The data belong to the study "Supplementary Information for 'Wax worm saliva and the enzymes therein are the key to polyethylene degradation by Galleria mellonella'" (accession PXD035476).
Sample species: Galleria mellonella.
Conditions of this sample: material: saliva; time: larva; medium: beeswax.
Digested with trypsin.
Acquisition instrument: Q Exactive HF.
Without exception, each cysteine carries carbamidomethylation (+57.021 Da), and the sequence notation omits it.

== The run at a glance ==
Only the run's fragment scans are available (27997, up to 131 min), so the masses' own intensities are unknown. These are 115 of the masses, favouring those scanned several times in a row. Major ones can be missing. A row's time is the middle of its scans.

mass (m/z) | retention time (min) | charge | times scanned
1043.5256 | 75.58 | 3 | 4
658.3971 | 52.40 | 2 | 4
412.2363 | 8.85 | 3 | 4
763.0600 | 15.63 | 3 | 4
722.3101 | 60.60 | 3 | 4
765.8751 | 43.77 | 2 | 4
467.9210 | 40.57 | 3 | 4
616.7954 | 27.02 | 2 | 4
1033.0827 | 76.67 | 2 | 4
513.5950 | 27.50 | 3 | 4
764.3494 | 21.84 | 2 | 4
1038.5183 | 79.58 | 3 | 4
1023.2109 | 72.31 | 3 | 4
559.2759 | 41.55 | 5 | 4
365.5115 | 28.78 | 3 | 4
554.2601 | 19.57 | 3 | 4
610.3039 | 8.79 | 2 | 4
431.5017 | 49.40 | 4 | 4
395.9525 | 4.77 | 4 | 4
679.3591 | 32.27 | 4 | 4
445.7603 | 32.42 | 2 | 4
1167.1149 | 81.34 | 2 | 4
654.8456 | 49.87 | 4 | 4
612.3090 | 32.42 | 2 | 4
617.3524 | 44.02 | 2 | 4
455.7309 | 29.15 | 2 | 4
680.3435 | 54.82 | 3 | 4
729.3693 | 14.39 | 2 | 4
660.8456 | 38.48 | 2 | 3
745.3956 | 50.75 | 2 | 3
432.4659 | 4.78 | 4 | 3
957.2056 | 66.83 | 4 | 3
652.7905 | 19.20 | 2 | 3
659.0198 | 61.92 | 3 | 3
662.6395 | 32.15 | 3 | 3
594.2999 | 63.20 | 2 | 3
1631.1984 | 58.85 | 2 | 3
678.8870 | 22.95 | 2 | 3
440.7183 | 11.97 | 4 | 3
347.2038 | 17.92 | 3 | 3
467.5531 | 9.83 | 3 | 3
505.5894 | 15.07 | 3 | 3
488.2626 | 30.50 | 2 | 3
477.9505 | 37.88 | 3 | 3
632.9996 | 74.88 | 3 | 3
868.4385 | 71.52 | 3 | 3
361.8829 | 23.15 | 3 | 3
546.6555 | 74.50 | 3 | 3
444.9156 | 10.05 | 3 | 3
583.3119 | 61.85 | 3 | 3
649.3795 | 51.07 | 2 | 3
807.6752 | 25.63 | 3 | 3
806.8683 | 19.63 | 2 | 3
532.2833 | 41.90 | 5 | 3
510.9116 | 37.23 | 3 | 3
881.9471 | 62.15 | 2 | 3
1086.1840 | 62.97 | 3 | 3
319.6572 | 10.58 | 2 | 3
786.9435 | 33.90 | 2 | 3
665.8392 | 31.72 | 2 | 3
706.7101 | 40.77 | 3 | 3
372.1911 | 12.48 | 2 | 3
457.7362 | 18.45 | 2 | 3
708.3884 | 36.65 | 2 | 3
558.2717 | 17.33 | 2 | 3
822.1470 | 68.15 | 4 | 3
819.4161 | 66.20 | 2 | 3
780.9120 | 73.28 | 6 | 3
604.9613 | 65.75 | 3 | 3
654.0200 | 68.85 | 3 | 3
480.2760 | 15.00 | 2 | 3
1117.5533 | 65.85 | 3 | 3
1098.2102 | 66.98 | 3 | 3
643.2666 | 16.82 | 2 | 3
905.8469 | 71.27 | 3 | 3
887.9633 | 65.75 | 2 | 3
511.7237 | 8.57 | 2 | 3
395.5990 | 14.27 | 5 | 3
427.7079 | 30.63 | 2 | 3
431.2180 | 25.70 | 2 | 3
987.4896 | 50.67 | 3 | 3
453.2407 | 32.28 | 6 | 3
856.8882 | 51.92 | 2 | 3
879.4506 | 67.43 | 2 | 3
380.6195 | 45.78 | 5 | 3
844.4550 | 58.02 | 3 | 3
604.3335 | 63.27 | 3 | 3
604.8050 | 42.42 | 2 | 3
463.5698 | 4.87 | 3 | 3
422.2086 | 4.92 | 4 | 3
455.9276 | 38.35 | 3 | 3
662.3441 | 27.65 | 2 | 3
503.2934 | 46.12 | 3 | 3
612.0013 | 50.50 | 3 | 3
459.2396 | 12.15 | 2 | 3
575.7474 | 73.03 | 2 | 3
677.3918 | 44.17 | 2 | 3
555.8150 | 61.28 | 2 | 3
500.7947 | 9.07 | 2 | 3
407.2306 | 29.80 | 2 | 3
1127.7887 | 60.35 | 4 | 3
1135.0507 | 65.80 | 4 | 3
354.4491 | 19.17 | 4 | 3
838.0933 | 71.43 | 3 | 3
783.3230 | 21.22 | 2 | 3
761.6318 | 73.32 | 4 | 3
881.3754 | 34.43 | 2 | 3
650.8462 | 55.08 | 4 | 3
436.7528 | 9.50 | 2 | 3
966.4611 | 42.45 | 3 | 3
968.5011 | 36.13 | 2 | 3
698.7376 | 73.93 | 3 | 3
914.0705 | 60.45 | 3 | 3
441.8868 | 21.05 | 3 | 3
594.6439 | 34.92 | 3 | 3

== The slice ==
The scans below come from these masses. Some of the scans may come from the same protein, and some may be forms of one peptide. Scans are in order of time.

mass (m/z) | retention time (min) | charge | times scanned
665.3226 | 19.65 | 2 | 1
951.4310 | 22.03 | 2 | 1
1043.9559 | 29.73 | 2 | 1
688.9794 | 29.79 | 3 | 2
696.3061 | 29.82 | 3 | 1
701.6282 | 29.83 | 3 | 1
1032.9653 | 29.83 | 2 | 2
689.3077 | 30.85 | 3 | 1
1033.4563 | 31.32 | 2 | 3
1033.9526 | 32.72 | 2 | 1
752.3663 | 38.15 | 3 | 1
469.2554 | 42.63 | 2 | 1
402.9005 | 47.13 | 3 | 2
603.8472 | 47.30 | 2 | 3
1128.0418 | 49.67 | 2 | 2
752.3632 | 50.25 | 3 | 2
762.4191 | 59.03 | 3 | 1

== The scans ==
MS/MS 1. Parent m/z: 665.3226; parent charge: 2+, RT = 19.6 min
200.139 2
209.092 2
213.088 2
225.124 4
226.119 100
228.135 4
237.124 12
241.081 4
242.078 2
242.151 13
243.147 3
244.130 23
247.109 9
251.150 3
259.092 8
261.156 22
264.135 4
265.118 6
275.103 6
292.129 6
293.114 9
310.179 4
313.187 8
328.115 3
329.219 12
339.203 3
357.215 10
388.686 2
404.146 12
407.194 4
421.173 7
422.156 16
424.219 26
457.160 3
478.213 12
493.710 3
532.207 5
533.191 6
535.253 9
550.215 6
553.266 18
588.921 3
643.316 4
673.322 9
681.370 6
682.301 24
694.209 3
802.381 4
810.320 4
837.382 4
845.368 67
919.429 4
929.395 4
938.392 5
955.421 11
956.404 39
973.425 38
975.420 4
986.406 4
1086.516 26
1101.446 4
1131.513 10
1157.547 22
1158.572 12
Proposed peptide: ATALQYEEYNK
Posterior probability: 0.99
Protein: Juvenile hormone-binding protein-like (LOC113509632, A0A6J1W7P3)
Assignments: b3-H2O 226.119, EE-H2O internal 241.081, LQ internal 242.151, y2-H2O 243.147, b3 244.130, EE internal 259.092, y2 261.156, QY-CO internal 264.135, YE-CO internal 265.118, YE-H2O internal 275.103, QY internal 292.129, YE internal 293.114, ALQ internal 313.187, a4 329.219, b4-H2O 339.203, b4 357.215, YEE-H2O internal 404.146, y3-NH3 407.194, QYE internal 421.173, YEE internal 422.156, y3 424.219, y7-H2O^2 478.213, y4-H2O 535.253, QYEE internal 550.215, y4 553.266, y5 682.301, y6 845.368, y7-H2O 955.421, y7-NH3 956.404, y7 973.425, y8 1086.516, y9 1157.547

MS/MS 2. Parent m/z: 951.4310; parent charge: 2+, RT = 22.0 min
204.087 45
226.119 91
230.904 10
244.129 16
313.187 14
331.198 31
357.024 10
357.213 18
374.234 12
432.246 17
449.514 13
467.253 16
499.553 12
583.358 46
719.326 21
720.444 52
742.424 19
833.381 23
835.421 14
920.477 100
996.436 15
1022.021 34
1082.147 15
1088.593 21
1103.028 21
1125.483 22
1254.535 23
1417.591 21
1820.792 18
Compared with scan 1, the neutral mass is about 572.22 Da heavier. Recurring here: scan 1's b3 and b4. Shifted by that mass: that scan's y2 to 833.381 (y7 here), y3 to 996.436 (y8 here), y4 to 1125.483 (y9 here), y5 to 1254.535 (y10 here), y6 to 1417.591 (y11 here).
Proposed peptide: ATALQYEEYNKENNNT
Posterior probability: 0.99
Protein: Juvenile hormone-binding protein-like (LOC113509632, A0A6J1W7P3)
Assignments: b3-H2O 226.119, b3 244.129, ALQ internal 313.187, b4 357.213, b5-H2O 467.253, y6 719.326, y7 833.381, y8 996.436, y9 1125.483, y10 1254.535, y11 1417.591

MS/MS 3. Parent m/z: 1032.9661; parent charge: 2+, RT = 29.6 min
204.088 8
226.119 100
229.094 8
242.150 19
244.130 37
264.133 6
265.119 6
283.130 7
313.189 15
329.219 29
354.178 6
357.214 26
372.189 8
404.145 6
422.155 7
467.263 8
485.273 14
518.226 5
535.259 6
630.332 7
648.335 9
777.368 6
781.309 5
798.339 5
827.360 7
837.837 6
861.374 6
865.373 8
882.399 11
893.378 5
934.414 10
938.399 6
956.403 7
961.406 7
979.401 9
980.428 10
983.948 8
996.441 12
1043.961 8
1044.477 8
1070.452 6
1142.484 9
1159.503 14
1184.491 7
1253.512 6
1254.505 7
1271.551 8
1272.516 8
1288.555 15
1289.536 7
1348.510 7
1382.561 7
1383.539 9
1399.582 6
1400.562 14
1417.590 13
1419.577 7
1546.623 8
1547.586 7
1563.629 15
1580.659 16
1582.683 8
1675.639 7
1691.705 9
Relative to scan 2, this peptide measures about 163.07 Da heavier. The peaks in common include scan 2's b3 and b4. Shifted by that mass: that scan's y6 to 882.399 (y7 here), y7 to 996.441 (y8 here), y8 to 1159.503 (y9 here), y9 to 1288.555 (y10 here), y10 to 1417.590 (y11 here).
Proposed peptide: ATALQYEEYNKENNNTY
Posterior probability: 0.99
Protein: Juvenile hormone-binding protein-like (LOC113509632, A0A6J1W7P3)
Assignments: b3-H2O 226.119, NN internal 229.094, LQ internal 242.150, b3 244.130, y2-H2O 265.119, y2 283.130, ALQ internal 313.189, a4 329.219, NKE-H2O internal 354.178, b4 357.214, NKE internal 372.189, YEE-H2O internal 404.145, YEE internal 422.155, b5-H2O 467.263, b5 485.273, b6-H2O 630.332, b6 648.335, y7-NH3 865.373, y7 882.399, y15-NH3^2 938.399, y8 996.441, y9-NH3 1142.484, y9 1159.503, y10 1288.555, y11-H2O 1399.582, y11-NH3 1400.562, y11 1417.590, y12-NH3 1563.629, y12 1580.659

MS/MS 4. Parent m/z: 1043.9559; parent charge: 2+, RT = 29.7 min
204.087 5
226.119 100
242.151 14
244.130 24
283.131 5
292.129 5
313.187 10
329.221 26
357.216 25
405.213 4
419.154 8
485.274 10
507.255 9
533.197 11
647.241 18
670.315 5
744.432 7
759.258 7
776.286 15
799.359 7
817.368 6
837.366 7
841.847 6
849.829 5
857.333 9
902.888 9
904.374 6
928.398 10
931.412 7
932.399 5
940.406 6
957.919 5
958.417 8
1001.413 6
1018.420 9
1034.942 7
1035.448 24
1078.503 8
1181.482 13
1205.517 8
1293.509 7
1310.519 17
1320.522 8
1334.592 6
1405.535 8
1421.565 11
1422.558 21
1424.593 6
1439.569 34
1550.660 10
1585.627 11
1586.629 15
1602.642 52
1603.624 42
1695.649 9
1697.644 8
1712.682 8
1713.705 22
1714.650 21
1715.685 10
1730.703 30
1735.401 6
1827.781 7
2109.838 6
Proposed peptide: none found

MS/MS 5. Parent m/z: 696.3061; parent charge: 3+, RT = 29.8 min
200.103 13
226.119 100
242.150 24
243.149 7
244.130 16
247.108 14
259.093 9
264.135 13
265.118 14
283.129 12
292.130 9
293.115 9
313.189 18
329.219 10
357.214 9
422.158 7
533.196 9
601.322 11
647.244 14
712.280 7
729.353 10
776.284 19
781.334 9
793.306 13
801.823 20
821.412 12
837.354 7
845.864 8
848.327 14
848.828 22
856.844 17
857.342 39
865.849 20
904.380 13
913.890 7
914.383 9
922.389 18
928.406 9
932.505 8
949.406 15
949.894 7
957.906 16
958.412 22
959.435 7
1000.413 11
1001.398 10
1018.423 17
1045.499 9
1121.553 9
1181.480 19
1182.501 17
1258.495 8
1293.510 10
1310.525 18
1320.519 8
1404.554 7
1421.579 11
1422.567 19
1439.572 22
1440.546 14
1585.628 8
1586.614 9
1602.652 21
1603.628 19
Proposed peptide: no reliable match

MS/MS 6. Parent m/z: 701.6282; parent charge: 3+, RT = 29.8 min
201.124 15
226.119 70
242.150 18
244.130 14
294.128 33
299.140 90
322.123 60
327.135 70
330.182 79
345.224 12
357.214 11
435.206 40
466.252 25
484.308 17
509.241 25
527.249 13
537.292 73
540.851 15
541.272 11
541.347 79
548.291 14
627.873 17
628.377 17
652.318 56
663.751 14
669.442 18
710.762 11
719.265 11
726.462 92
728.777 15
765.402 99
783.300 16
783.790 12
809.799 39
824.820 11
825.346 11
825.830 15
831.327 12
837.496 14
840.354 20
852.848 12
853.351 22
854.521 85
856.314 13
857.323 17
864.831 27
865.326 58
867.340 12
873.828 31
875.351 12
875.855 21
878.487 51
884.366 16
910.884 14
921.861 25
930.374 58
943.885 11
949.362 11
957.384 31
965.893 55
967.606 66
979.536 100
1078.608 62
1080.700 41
Proposed peptide: ATALQYEEYNKENNNTY and a calcium ion in place of two protons (+37.947 Da), position not fixed by the fragments
Posterior probability: 0.40
Protein: Juvenile hormone-binding protein-like (LOC113509632, A0A6J1W7P3), if the peptide is right
Assignments: b3-H2O 226.119, b3 244.130, b4 357.214, y10^2 663.751, y11-H2O^2 719.265, y12^2 809.799, y13-H2O^2 864.831, y13-NH3^2 865.326, y13^2 873.828, b15^2 910.884, y14-NH3^2 921.861, y14^2 930.374, y15-NH3^2 957.384, y15^2 965.893

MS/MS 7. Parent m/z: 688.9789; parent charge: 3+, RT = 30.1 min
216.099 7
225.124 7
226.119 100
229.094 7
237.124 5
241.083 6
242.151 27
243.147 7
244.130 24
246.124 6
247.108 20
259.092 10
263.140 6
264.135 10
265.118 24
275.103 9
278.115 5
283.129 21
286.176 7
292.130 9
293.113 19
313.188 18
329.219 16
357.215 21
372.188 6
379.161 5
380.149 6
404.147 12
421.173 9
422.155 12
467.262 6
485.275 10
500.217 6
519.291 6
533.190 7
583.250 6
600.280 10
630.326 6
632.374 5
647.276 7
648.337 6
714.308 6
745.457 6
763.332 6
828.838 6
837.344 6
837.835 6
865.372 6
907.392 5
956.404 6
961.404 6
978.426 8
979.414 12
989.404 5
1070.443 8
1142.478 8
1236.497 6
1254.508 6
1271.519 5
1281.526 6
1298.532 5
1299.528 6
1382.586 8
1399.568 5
Same neutral mass as scan 3, in a different charge state. Shared peaks include scan 3's b3, b4, b5, b6 and y2.
Proposed peptide: ATALQYEEYNKENNNTY
Posterior probability: 0.90
Protein: Juvenile hormone-binding protein-like (LOC113509632, A0A6J1W7P3)
Assignments: NT internal 216.099, b3-H2O 226.119, NN internal 229.094, EE-H2O internal 241.083, LQ internal 242.151, NK internal 243.147, b3 244.130, EE internal 259.092, QY-CO internal 264.135, y2-H2O 265.118, YE-H2O internal 275.103, YN internal 278.115, y2 283.129, TAL internal 286.176, QY internal 292.130, YE internal 293.113, ALQ internal 313.188, a4 329.219, b4 357.215, NKE internal 372.188, y3-H2O 379.161, y3-NH3 380.149, YEE-H2O internal 404.147, QYE internal 421.173, YEE internal 422.155, b5-H2O 467.262, b5 485.275, b6-H2O 630.326, b6 648.337, y7-NH3 865.372, y8-H2O 978.426, y8-NH3 979.414, y9-NH3 1142.478, y10-NH3 1271.519, y11-H2O 1399.568

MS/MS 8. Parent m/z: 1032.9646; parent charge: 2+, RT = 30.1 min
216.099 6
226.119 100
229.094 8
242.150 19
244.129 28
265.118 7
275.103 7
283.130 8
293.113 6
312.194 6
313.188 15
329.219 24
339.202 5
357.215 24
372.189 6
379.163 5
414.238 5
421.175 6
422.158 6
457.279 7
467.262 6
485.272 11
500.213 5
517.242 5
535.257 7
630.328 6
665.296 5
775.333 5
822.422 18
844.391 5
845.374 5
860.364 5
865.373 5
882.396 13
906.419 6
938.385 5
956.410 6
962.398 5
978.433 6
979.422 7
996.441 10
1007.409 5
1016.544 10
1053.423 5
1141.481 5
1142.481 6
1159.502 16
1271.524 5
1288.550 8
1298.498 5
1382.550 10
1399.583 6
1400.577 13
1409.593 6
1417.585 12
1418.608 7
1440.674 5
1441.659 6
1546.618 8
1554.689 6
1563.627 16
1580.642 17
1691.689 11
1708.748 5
The same neutral mass as scan 7, at another charge and at about the same time. The peaks in common include that scan's b3, b4, b5 and y2.
Proposed peptide: ATALQYEEYNKENNNTY
Posterior probability: 0.99
Protein: Juvenile hormone-binding protein-like (LOC113509632, A0A6J1W7P3)
Assignments: NT internal 216.099, b3-H2O 226.119, NN internal 229.094, LQ internal 242.150, b3 244.129, y2-H2O 265.118, YE-H2O internal 275.103, y2 283.130, YE internal 293.113, ALQ internal 313.188, a4 329.219, b4-H2O 339.202, b4 357.215, NKE internal 372.189, y3-H2O 379.163, TALQ internal 414.238, QYE internal 421.175, YEE internal 422.158, a5 457.279, b5-H2O 467.262, b5 485.272, b6-H2O 630.328, y7-NH3 865.373, y7 882.396, b8 906.419, y8-H2O 978.433, y8-NH3 979.422, y8 996.441, y9-H2O 1141.481, y9-NH3 1142.481, y9 1159.502, y10-NH3 1271.524, y10 1288.550, y11-H2O 1399.583, y11-NH3 1400.577, y11 1417.585, b12 1440.674, b13 1554.689, y12-NH3 1563.627, y12 1580.642, y13-NH3 1691.689

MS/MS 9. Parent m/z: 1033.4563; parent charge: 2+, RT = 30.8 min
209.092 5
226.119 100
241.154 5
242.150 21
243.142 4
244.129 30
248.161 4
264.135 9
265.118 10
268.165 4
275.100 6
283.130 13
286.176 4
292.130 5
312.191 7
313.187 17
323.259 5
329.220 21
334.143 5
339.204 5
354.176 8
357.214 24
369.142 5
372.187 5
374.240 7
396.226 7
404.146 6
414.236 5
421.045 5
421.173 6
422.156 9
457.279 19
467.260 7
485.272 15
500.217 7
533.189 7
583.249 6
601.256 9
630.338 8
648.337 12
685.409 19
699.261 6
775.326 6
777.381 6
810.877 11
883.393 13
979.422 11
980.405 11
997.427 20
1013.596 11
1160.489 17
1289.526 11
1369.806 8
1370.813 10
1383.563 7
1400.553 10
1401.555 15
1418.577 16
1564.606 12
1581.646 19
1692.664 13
Proposed peptide: ATALQYEEYNKEN(+0.98)NNTY
Posterior probability: 0.35
Other candidates: ATALQYEEYNKENNN(+0.98)TY (0.30); ATALQYEEYNKENN(+0.98)NTY (0.30)
Protein: Juvenile hormone-binding protein-like (LOC113509632, A0A6J1W7P3)
Assignments (top candidate): b3-H2O 226.119, LQ internal 242.150, b3 244.129, QY-CO internal 264.135, y2-H2O 265.118, TAL-H2O internal 268.165, y2 283.130, TAL internal 286.176, QY internal 292.130, ALQ internal 313.187, a4 329.220, b4-H2O 339.204, NKE-H2O internal 354.176, b4 357.214, NKE internal 372.187, YEE-H2O internal 404.146, TALQ internal 414.236, QYE internal 421.173, YEE internal 422.156, a5 457.279, b5-H2O 467.260, b5 485.272, b6 648.337, b7 777.381, y7 883.393, y8-H2O 979.422, y8-NH3 980.405, y8 997.427, y9 1160.489, y10 1289.526, y11-H2O 1400.553, y11-NH3 1401.555, y11 1418.577, y12-NH3 1564.606, y12 1581.646, y13-NH3 1692.664

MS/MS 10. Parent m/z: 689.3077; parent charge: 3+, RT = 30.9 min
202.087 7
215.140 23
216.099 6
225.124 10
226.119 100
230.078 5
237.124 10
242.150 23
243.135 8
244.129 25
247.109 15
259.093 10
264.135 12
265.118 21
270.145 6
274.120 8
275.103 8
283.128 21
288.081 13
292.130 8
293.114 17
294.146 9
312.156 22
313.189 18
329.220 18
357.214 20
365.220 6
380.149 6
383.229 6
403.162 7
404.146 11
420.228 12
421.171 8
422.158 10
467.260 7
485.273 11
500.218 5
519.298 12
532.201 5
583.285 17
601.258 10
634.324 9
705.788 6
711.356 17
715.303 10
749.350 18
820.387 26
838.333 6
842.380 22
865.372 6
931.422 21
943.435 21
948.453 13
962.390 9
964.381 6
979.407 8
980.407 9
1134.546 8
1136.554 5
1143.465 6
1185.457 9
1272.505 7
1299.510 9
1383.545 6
Proposed peptide: ATALQYEEYNKENN(+0.98)NTY
Posterior probability: 0.30
Other candidates: ATALQYEEYNKEN(+0.98)NNTY (0.25); ATALQYEEYNKENNN(+0.98)TY (0.15); ATALQYEEYN(+0.98)KENNNTY (0.05)
Protein: Juvenile hormone-binding protein-like (LOC113509632, A0A6J1W7P3), if the peptide is right
Assignments (top candidate): b3-H2O 226.119, b3 244.129, y2-H2O 265.118, y2 283.128, ALQ internal 313.189, a4 329.220, b4 357.214, y3-NH3 380.149, QYE-H2O internal 403.162, YEE-H2O internal 404.146, QYE internal 421.171, YEE internal 422.158, b5-H2O 467.260, b5 485.273, y7-H2O 865.372, y8-H2O 979.407, y8-NH3 980.407, y9-NH3 1143.465, y10-NH3 1272.505

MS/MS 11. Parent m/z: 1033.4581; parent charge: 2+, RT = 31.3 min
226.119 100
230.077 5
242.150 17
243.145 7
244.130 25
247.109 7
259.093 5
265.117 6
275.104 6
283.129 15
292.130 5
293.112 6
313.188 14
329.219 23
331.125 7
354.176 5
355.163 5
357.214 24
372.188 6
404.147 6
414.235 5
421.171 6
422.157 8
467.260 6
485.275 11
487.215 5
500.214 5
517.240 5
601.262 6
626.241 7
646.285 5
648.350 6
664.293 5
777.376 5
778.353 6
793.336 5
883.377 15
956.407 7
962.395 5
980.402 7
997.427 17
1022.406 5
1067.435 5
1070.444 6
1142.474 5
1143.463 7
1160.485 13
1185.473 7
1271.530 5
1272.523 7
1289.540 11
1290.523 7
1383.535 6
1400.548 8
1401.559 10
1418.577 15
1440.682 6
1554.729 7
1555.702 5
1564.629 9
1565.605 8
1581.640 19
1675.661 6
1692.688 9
Compared with scan 3, this peptide measures about 0.98 Da heavier. Shared peaks include scan 3's b3, b4, b5 and y2. Shifted by that mass: scan 3's y7 to 883.377, y8 to 997.427, y9 to 1160.485, y10 to 1289.540, y11 to 1418.577.
Proposed peptide: ATALQYEEYNKEN(+0.98)NNTY
Posterior probability: 0.85
Other candidates: ATALQYEEYNKENNN(+0.98)TY (0.10); ATALQYEEYNKENN(+0.98)NTY (0.05)
Protein: Juvenile hormone-binding protein-like (LOC113509632, A0A6J1W7P3)
Assignments (top candidate): b3-H2O 226.119, N(+0.98)N internal 230.077, LQ internal 242.150, NK internal 243.145, b3 244.130, EE internal 259.093, y2-H2O 265.117, YE-H2O internal 275.104, y2 283.129, QY internal 292.130, YE internal 293.112, ALQ internal 313.188, a4 329.219, NKE-H2O internal 354.176, b4 357.214, NKE internal 372.188, YEE-H2O internal 404.147, TALQ internal 414.235, QYE internal 421.171, YEE internal 422.157, b5-H2O 467.260, b5 485.275, NKEN(+0.98) internal 487.215, y5 626.241, b7 777.376, b13^2 778.353, y7 883.377, y8-NH3 980.402, y8 997.427, y9-H2O 1142.474, y9-NH3 1143.463, y9 1160.485, y10-H2O 1271.530, y10-NH3 1272.523, y10 1289.540, y11-H2O 1400.548, y11-NH3 1401.559, y11 1418.577, b12 1440.682, b13 1555.702, y12-NH3 1564.629, y12 1581.640, y13-NH3 1692.688

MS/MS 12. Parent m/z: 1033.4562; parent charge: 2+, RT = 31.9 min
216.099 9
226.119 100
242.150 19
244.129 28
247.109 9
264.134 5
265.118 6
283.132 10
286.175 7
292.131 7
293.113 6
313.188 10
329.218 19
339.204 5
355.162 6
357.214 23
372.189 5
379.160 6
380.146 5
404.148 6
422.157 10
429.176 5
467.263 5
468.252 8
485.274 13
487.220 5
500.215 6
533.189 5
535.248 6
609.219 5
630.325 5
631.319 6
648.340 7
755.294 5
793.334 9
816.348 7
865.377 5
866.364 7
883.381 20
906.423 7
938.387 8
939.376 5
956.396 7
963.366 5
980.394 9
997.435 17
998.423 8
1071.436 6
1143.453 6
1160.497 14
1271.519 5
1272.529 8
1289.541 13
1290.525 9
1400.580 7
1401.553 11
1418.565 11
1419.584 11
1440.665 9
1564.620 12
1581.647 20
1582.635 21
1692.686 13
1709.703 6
The same precursor as scan 11. A modification may sit on another residue here, which would move the fragments between the two sites. Recurring here: that scan's b12, y2, y7, y8, y9, y10, y11 and y12.
Proposed peptide: ATALQYEEYNKENN(+0.98)NTY
Posterior probability: 0.50
Other candidates: ATALQYEEYNKENNN(+0.98)TY (0.25); ATALQYEEYNKEN(+0.98)NNTY (0.20)
Protein: Juvenile hormone-binding protein-like (LOC113509632, A0A6J1W7P3)
Assignments (top candidate): NT internal 216.099, b3-H2O 226.119, LQ internal 242.150, b3 244.129, QY-CO internal 264.134, y2-H2O 265.118, y2 283.132, TAL internal 286.175, QY internal 292.131, YE internal 293.113, ALQ internal 313.188, a4 329.218, b4-H2O 339.204, b4 357.214, NKE internal 372.189, y3-H2O 379.160, y3-NH3 380.146, YEE-H2O internal 404.148, YEE internal 422.157, b5-H2O 467.263, b5-NH3 468.252, b5 485.274, KENN(+0.98) internal 487.220, y5-NH3 609.219, b6-H2O 630.325, b6-NH3 631.319, b6 648.340, y6 755.294, y7-H2O 865.377, y7-NH3 866.364, y7 883.381, b8 906.423, y15-H2O^2 938.387, y8-NH3 980.394, y8 997.435, y9-NH3 1143.453, y9 1160.497, y10-H2O 1271.519, y10-NH3 1272.529, y10 1289.541, y11-H2O 1400.580, y11-NH3 1401.553, y11 1418.565, b12 1440.665, y12-NH3 1564.620, y12 1581.647, y13-NH3 1692.686, y13 1709.703

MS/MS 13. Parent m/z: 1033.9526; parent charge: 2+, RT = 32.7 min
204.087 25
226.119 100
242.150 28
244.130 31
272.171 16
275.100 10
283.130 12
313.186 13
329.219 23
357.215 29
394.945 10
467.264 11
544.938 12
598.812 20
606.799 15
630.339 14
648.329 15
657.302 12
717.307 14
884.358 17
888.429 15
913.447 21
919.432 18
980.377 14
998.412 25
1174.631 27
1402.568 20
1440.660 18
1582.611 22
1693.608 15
Proposed peptide: ATALQYEEYNKENN(+0.98)N(+0.98)TY
Posterior probability: 0.30
Other candidates: ATALQYEEYNKEN(+0.98)NN(+0.98)TY (0.25); ATALQYEEYNKEN(+0.98)N(+0.98)NTY (0.25); ATALQYEEYN(+0.98)KEN(+0.98)NNTY (0.05)
Protein: Juvenile hormone-binding protein-like (LOC113509632, A0A6J1W7P3)
Assignments (top candidate): b3-H2O 226.119, LQ internal 242.150, b3 244.130, y2 283.130, ALQ internal 313.186, a4 329.219, b4 357.215, b5-H2O 467.264, b6 648.329, y7 884.358, y8-H2O 980.377, y8 998.412, b12 1440.660, y12 1582.611

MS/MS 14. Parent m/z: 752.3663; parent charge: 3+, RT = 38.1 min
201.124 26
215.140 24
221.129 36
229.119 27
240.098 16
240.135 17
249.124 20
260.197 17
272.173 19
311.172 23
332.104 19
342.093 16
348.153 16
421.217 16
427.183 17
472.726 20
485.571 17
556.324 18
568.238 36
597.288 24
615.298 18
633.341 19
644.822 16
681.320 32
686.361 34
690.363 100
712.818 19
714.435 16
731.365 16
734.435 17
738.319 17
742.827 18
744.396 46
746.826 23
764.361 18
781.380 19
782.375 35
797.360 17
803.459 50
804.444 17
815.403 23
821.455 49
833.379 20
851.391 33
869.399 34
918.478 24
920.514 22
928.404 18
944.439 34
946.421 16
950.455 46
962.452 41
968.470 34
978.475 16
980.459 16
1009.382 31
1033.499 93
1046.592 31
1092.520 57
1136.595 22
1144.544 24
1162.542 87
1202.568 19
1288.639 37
Proposed peptide: EKEEVYTTIEDDIGCNIVK
Posterior probability: 0.90
Protein: Juvenile hormone-binding protein-like (LOC113509632, A0A6J1W7P3)
Assignments: b2-H2O 240.135, GCN internal 332.104, b5-H2O 597.288, b5 615.298, y5 633.341, y6 690.363, y8 918.478, b8-H2O 962.452, b8 980.459, y9 1033.499, y10-H2O 1144.544, y10 1162.542

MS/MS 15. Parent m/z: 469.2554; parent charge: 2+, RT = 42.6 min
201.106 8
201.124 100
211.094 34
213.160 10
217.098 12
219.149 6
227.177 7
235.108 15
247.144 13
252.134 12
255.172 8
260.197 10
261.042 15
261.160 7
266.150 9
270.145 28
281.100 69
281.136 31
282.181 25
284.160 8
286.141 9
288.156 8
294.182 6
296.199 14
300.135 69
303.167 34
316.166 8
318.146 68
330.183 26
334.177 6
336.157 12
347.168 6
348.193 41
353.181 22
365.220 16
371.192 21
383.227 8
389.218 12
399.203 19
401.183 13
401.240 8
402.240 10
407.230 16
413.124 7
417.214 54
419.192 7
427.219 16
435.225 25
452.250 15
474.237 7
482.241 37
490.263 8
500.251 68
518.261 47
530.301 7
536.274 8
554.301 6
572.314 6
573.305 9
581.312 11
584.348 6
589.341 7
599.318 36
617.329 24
Proposed peptide: TVFSTVIGN
Posterior probability: 0.98
Protein: Juvenile hormone-binding protein-like (LOC113509632, A0A6J1W7P3)
Assignments: b2 201.124, STV-H2O internal 270.145, y3-NH3 286.141, STV internal 288.156, y3 303.167, VFS-H2O internal 316.166, FST-H2O internal 318.146, b3-H2O 330.183, VFS internal 334.177, FST internal 336.157, b3 348.193, STVI internal 401.240, y4 402.240, a4 407.230, b4-H2O 417.214, b4 435.225, b5-H2O 518.261, b5 536.274, b6-H2O 617.329

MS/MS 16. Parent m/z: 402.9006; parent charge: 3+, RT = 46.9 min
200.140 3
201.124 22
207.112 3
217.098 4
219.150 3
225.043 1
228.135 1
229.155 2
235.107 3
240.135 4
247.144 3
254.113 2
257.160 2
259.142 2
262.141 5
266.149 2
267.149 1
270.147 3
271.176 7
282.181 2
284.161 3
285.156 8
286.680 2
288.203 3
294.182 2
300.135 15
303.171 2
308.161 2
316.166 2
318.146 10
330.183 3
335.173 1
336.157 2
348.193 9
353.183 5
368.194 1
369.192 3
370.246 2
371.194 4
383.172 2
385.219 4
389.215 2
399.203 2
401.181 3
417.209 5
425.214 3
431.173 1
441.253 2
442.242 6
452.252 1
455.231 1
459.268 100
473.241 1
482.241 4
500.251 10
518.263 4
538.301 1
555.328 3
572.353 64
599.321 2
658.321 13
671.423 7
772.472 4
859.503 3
Against scan 15, this peptide measures about 269.18 Da heavier. Shared peaks include that scan's b2 and b3. Shifted by that mass: that scan's y3 to 572.353 (y5 here), y4 to 671.423 (y6 here).
Proposed peptide: TVFSTVIGNIR
Posterior probability: 0.99
Protein: Juvenile hormone-binding protein-like (LOC113509632, A0A6J1W7P3)
Assignments: NI-CO internal 200.140, b2 201.124, FS-CO internal 207.112, FS-H2O internal 217.098, VF-CO internal 219.150, NI internal 228.135, FS internal 235.107, VF internal 247.144, y2-NH3 271.176, IGN internal 285.156, y5^2 286.680, y2 288.203, FST-H2O internal 318.146, b3-H2O 330.183, FST internal 336.157, b3 348.193, y3-NH3 385.219, y4-NH3 442.242, y4 459.268, b5-H2O 518.263, y5-NH3 555.328, y5 572.353, y6 671.423, y7 772.472, y8 859.503

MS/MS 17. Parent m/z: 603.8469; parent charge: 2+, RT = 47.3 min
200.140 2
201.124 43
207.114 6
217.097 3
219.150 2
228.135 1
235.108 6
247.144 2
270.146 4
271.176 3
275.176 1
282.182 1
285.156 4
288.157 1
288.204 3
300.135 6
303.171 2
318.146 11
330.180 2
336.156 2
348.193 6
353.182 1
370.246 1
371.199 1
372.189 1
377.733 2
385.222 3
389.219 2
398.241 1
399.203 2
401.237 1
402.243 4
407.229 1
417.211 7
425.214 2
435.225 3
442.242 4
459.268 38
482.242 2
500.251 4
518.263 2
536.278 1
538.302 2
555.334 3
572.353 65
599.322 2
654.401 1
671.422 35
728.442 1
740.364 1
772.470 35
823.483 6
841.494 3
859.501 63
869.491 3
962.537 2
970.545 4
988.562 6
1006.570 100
Same neutral mass as scan 16, at another charge and at about the same time. Recurring here: scan 16's b2, b3, y2, y4, y5, y6, y7 and y8.
Proposed peptide: TVFSTVIGNIR
Posterior probability: 0.99
Protein: Juvenile hormone-binding protein-like (LOC113509632, A0A6J1W7P3)
Assignments: NI-CO internal 200.140, b2 201.124, FS-CO internal 207.114, FS-H2O internal 217.097, VF-CO internal 219.150, NI internal 228.135, FS internal 235.108, VF internal 247.144, STV-H2O internal 270.146, y2-NH3 271.176, IGN internal 285.156, STV internal 288.157, y2 288.204, FST-H2O internal 318.146, b3-H2O 330.180, FST internal 336.156, b3 348.193, y7-H2O^2 377.733, y3-NH3 385.222, IGNI internal 398.241, STVI internal 401.237, y3 402.243, a4 407.229, b4-H2O 417.211, b4 435.225, y4-NH3 442.242, y4 459.268, b5-H2O 518.263, b5 536.278, y5 572.353, y6-NH3 654.401, y6 671.422, y7 772.470, y8-H2O 841.494, y8 859.501, y9-H2O 988.562, y9 1006.570

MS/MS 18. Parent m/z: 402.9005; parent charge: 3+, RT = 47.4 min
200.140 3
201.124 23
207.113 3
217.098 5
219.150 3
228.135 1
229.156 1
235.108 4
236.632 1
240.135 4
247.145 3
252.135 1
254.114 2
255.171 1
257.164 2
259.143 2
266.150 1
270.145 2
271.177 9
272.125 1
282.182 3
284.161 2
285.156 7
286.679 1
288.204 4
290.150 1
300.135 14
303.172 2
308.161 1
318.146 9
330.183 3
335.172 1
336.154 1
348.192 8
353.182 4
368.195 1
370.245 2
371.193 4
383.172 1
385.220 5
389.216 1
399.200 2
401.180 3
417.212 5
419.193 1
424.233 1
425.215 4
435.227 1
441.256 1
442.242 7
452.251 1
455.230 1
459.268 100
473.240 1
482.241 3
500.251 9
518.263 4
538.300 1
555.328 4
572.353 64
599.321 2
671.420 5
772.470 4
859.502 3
Same precursor as scan 16. The peaks in common include that scan's b3, y2, y4, y5, y5^2, y6, y7 and y8.
Proposed peptide: TVFSTVIGNIR
Posterior probability: 0.99
Protein: Juvenile hormone-binding protein-like (LOC113509632, A0A6J1W7P3)
Assignments: NI-CO internal 200.140, b2 201.124, FS-CO internal 207.113, FS-H2O internal 217.098, VF-CO internal 219.150, NI internal 228.135, FS internal 235.108, VF internal 247.145, y2-NH3 271.177, IGN internal 285.156, y5^2 286.679, y2 288.204, FST-H2O internal 318.146, b3-H2O 330.183, FST internal 336.154, b3 348.192, y3-NH3 385.220, b4-H2O 417.212, b4 435.227, y4-H2O 441.256, y4-NH3 442.242, y4 459.268, b5-H2O 518.263, y5-NH3 555.328, y5 572.353, y6 671.420, y7 772.470, y8 859.502

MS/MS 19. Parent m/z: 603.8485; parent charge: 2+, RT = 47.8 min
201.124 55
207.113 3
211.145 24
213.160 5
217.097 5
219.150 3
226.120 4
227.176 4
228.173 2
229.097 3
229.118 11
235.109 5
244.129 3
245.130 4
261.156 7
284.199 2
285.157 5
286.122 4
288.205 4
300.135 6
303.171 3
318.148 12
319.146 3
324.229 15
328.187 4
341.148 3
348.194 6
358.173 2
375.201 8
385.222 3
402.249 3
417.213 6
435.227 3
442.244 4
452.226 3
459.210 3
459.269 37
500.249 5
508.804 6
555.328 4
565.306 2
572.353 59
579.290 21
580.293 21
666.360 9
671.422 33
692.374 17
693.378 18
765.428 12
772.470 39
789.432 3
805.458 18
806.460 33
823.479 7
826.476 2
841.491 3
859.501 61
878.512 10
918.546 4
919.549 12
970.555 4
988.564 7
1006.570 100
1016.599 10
The same neutral mass as scan 16, in a different charge state. The peaks in common include scan 16's b2, b3, y2, y4, y5, y6, y7 and y8.
Proposed peptide: TVFSTVIGNIR
Posterior probability: 0.99
Protein: Juvenile hormone-binding protein-like (LOC113509632, A0A6J1W7P3)
Assignments: b2 201.124, FS-CO internal 207.113, VI internal 213.160, FS-H2O internal 217.097, FS internal 235.109, IGN internal 285.157, y2 288.205, b3 348.194, y3-NH3 385.222, y3 402.249, b4-H2O 417.213, b4 435.227, y4-NH3 442.244, y4 459.269, y5-NH3 555.328, y5 572.353, y6 671.422, y7 772.470, y8-H2O 841.491, y8 859.501, y9-H2O 988.564, y9 1006.570
Another precursor seems to contribute: GMPILLGFNNK (2+), giving y2 261.156, b3 286.122, y3 375.201, y5 579.290, y6 692.374, y7 805.458, y8 918.546

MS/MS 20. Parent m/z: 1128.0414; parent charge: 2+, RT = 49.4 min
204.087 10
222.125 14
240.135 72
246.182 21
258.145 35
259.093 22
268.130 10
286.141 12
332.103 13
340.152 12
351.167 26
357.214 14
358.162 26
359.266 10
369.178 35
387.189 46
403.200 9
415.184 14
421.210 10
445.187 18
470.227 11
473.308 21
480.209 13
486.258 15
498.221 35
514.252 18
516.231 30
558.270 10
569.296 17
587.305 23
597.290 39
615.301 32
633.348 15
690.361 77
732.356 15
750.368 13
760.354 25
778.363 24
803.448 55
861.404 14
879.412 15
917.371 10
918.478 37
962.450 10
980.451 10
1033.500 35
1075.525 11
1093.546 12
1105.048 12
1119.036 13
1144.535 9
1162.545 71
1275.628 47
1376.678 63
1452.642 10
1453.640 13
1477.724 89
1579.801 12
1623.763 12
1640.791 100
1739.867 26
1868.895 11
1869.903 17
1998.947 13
Same neutral mass as scan 14, at another charge, but 11 min later. Shared peaks include scan 14's b5, b8, y6, y8, y9 and y10.
Proposed peptide: EKEEVYTTIEDDIGCNIVK
Posterior probability: 0.99
Protein: Juvenile hormone-binding protein-like (LOC113509632, A0A6J1W7P3)
Assignments: b2-H2O 240.135, y2 246.182, b2 258.145, EE internal 259.093, DIG internal 286.141, GCN internal 332.103, EEV-H2O internal 340.152, EEV internal 358.162, y3 359.266, b3-H2O 369.178, b3 387.189, IGCN internal 445.187, y4 473.308, KEEV internal 486.258, b4-H2O 498.221, b4 516.231, a5 587.305, b5-H2O 597.290, b5 615.301, y6 690.361, a6 750.368, b6-H2O 760.354, b6 778.363, y7 803.448, b7-H2O 861.404, b7 879.412, y8 918.478, b8-H2O 962.450, b8 980.451, y9 1033.500, b9-H2O 1075.525, b9 1093.546, parent-H2O^2 1119.036, y10-H2O 1144.535, y10 1162.545, y11 1275.628, y12 1376.678, b12 1452.642, b12 13C 1453.640, y13 1477.724, y14-NH3 1623.763, y14 1640.791, y15 1739.867, y16 1868.895, y16 13C 1869.903

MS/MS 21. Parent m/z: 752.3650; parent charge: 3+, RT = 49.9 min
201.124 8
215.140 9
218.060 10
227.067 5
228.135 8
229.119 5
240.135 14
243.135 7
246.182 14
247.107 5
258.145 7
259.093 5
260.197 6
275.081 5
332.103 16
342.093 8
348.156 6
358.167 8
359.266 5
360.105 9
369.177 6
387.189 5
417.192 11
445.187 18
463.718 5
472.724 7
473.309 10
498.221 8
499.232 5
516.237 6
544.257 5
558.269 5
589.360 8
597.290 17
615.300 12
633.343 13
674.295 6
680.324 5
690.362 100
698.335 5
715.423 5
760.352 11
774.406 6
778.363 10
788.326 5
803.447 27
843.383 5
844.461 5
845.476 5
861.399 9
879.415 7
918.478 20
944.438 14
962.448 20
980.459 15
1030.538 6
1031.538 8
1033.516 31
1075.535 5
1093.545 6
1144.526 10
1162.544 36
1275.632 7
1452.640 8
The same precursor as scan 14, but 12 min later. Recurring here: scan 14's b5, b8, y5, y6, y8 and y10.
Proposed peptide: EKEEVYTTIEDDIGCNIVK
Posterior probability: 0.99
Protein: Juvenile hormone-binding protein-like (LOC113509632, A0A6J1W7P3)
Assignments: EV-CO internal 201.124, TI internal 215.140, GC internal 218.060, NI internal 228.135, EV internal 229.119, b2-H2O 240.135, IE internal 243.135, y2 246.182, b2 258.145, EE internal 259.093, CN internal 275.081, GCN internal 332.103, EDD-H2O internal 342.093, y3 359.266, EDD internal 360.105, b3-H2O 369.177, b3 387.189, IGCN internal 445.187, y4 473.309, b4-H2O 498.221, b5-H2O 597.290, b5 615.300, y5 633.343, y12-NH3^2 680.324, y6 690.362, b6-H2O 760.352, b6 778.363, y7 803.447, b7-H2O 861.399, b7 879.415, y8 918.478, b8-H2O 962.448, b8 980.459, b9-H2O 1075.535, b9 1093.545, y10-H2O 1144.526, y10 1162.544, y11 1275.632, b12 1452.640

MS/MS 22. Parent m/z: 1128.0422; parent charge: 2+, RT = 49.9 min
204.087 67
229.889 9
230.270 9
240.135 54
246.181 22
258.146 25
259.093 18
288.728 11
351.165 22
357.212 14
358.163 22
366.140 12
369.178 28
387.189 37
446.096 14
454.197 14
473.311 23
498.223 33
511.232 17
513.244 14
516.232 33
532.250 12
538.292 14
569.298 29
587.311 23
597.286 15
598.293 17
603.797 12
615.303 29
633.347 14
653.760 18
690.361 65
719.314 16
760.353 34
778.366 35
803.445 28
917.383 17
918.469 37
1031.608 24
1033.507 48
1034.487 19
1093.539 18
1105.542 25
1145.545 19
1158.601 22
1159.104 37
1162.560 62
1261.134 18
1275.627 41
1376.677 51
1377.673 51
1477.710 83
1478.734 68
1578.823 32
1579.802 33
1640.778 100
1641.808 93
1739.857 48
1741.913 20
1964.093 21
The same precursor as scan 20. Recurring here: that scan's y8, y9, y10, y11, y12, y13, y14 and y15.
Proposed peptide: EKEEVYTTIEDDIGCNIVK
Posterior probability: 0.99
Protein: Juvenile hormone-binding protein-like (LOC113509632, A0A6J1W7P3)
Assignments: b2-H2O 240.135, y2 246.181, b2 258.146, EE internal 259.093, EEV internal 358.163, b3-H2O 369.178, b3 387.189, y4 473.311, b4-H2O 498.223, b4 516.232, b5-H2O 597.286, b5 615.303, y5 633.347, y6 690.361, b6-H2O 760.353, b6 778.366, y7 803.445, y8 918.469, y9 1033.507, b9 1093.539, y10 1162.560, y11 1275.627, y12 1376.677, y12 13C 1377.673, y13 1477.710, y14 1640.778, y15 1739.857

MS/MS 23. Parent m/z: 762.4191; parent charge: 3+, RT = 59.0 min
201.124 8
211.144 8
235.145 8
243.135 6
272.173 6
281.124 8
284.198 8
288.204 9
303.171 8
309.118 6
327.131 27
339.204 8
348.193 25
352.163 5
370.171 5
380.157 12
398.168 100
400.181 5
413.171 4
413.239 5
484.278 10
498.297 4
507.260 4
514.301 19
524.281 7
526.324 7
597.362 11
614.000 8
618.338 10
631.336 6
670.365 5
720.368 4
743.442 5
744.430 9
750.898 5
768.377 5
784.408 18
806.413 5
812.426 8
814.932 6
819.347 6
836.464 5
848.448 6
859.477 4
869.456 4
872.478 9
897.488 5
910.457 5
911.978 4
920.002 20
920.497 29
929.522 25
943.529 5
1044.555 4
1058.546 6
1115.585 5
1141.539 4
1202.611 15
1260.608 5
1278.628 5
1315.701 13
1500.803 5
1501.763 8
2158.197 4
Proposed peptide: AIYVPLQNALSADWTKPELR
Posterior probability: 0.99
Protein: SUMO-activating enzyme subunit 1 (LOC113521598, A0A6J1X1H1)
Assignments: y2 288.204, PLQ internal 339.204, b3 348.193, y4 514.301, PLQNA internal 524.281, y6 743.442, y13^2 750.898, y14-NH3^2 806.413, y14^2 814.932, y16^2 920.002, y16^2 13C 920.497, y7 929.522, y8 1044.555, y9 1115.585, y10 1202.611, y11 1315.701, y13 1500.803

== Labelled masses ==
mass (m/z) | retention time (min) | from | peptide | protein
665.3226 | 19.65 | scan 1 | ATALQYEEYNK | Juvenile hormone-binding protein-like (A0A6J1W7P3)
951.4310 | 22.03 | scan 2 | ATALQYEEYNKENNNT | Juvenile hormone-binding protein-like (A0A6J1W7P3)
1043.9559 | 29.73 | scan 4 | unknown | -
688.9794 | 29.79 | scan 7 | ATALQYEEYNKENNNTY | Juvenile hormone-binding protein-like (A0A6J1W7P3)
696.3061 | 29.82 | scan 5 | unknown | -
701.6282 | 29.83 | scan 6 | ATALQYEEYNKENNNTY, carrying a calcium ion in place of two protons (+37.947 Da) at an undetermined site (only a guess) | Juvenile hormone-binding protein-like (A0A6J1W7P3), if the peptide is right
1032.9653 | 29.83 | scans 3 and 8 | ATALQYEEYNKENNNTY | Juvenile hormone-binding protein-like (A0A6J1W7P3)
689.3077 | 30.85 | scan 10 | ATALQYEEYNKENN(+0.98)NTY (only a guess) | Juvenile hormone-binding protein-like (A0A6J1W7P3), if the peptide is right
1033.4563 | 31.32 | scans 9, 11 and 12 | ATALQYEEYNKEN(+0.98)NNTY (site uncertain) | Juvenile hormone-binding protein-like (A0A6J1W7P3)
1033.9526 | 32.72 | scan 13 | ATALQYEEYNKENN(+0.98)N(+0.98)TY (site uncertain) | Juvenile hormone-binding protein-like (A0A6J1W7P3)
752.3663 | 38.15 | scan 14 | EKEEVYTTIEDDIGCNIVK | Juvenile hormone-binding protein-like (A0A6J1W7P3)
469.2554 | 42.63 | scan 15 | TVFSTVIGN | Juvenile hormone-binding protein-like (A0A6J1W7P3)
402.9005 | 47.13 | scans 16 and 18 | TVFSTVIGNIR | Juvenile hormone-binding protein-like (A0A6J1W7P3)
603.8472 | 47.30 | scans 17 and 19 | TVFSTVIGNIR | Juvenile hormone-binding protein-like (A0A6J1W7P3)
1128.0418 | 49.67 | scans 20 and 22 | EKEEVYTTIEDDIGCNIVK | Juvenile hormone-binding protein-like (A0A6J1W7P3)
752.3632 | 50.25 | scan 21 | EKEEVYTTIEDDIGCNIVK | Juvenile hormone-binding protein-like (A0A6J1W7P3)
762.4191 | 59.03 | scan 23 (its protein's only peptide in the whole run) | AIYVPLQNALSADWTKPELR | SUMO-activating enzyme subunit 1 (A0A6J1X1H1) (rests on one peptide)

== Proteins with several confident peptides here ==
- Scans 1, 2, 3, 7, 8, 9, 11, 12, 13, 14, 15, 16, 17, 18, 19, 20, 21 and 22: 6 peptides of Juvenile hormone-binding protein-like (LOC113509632, A0A6J1W7P3). These scans cover residues 190-236 of its 236 residues. Scans 6 and 10 may belong here too.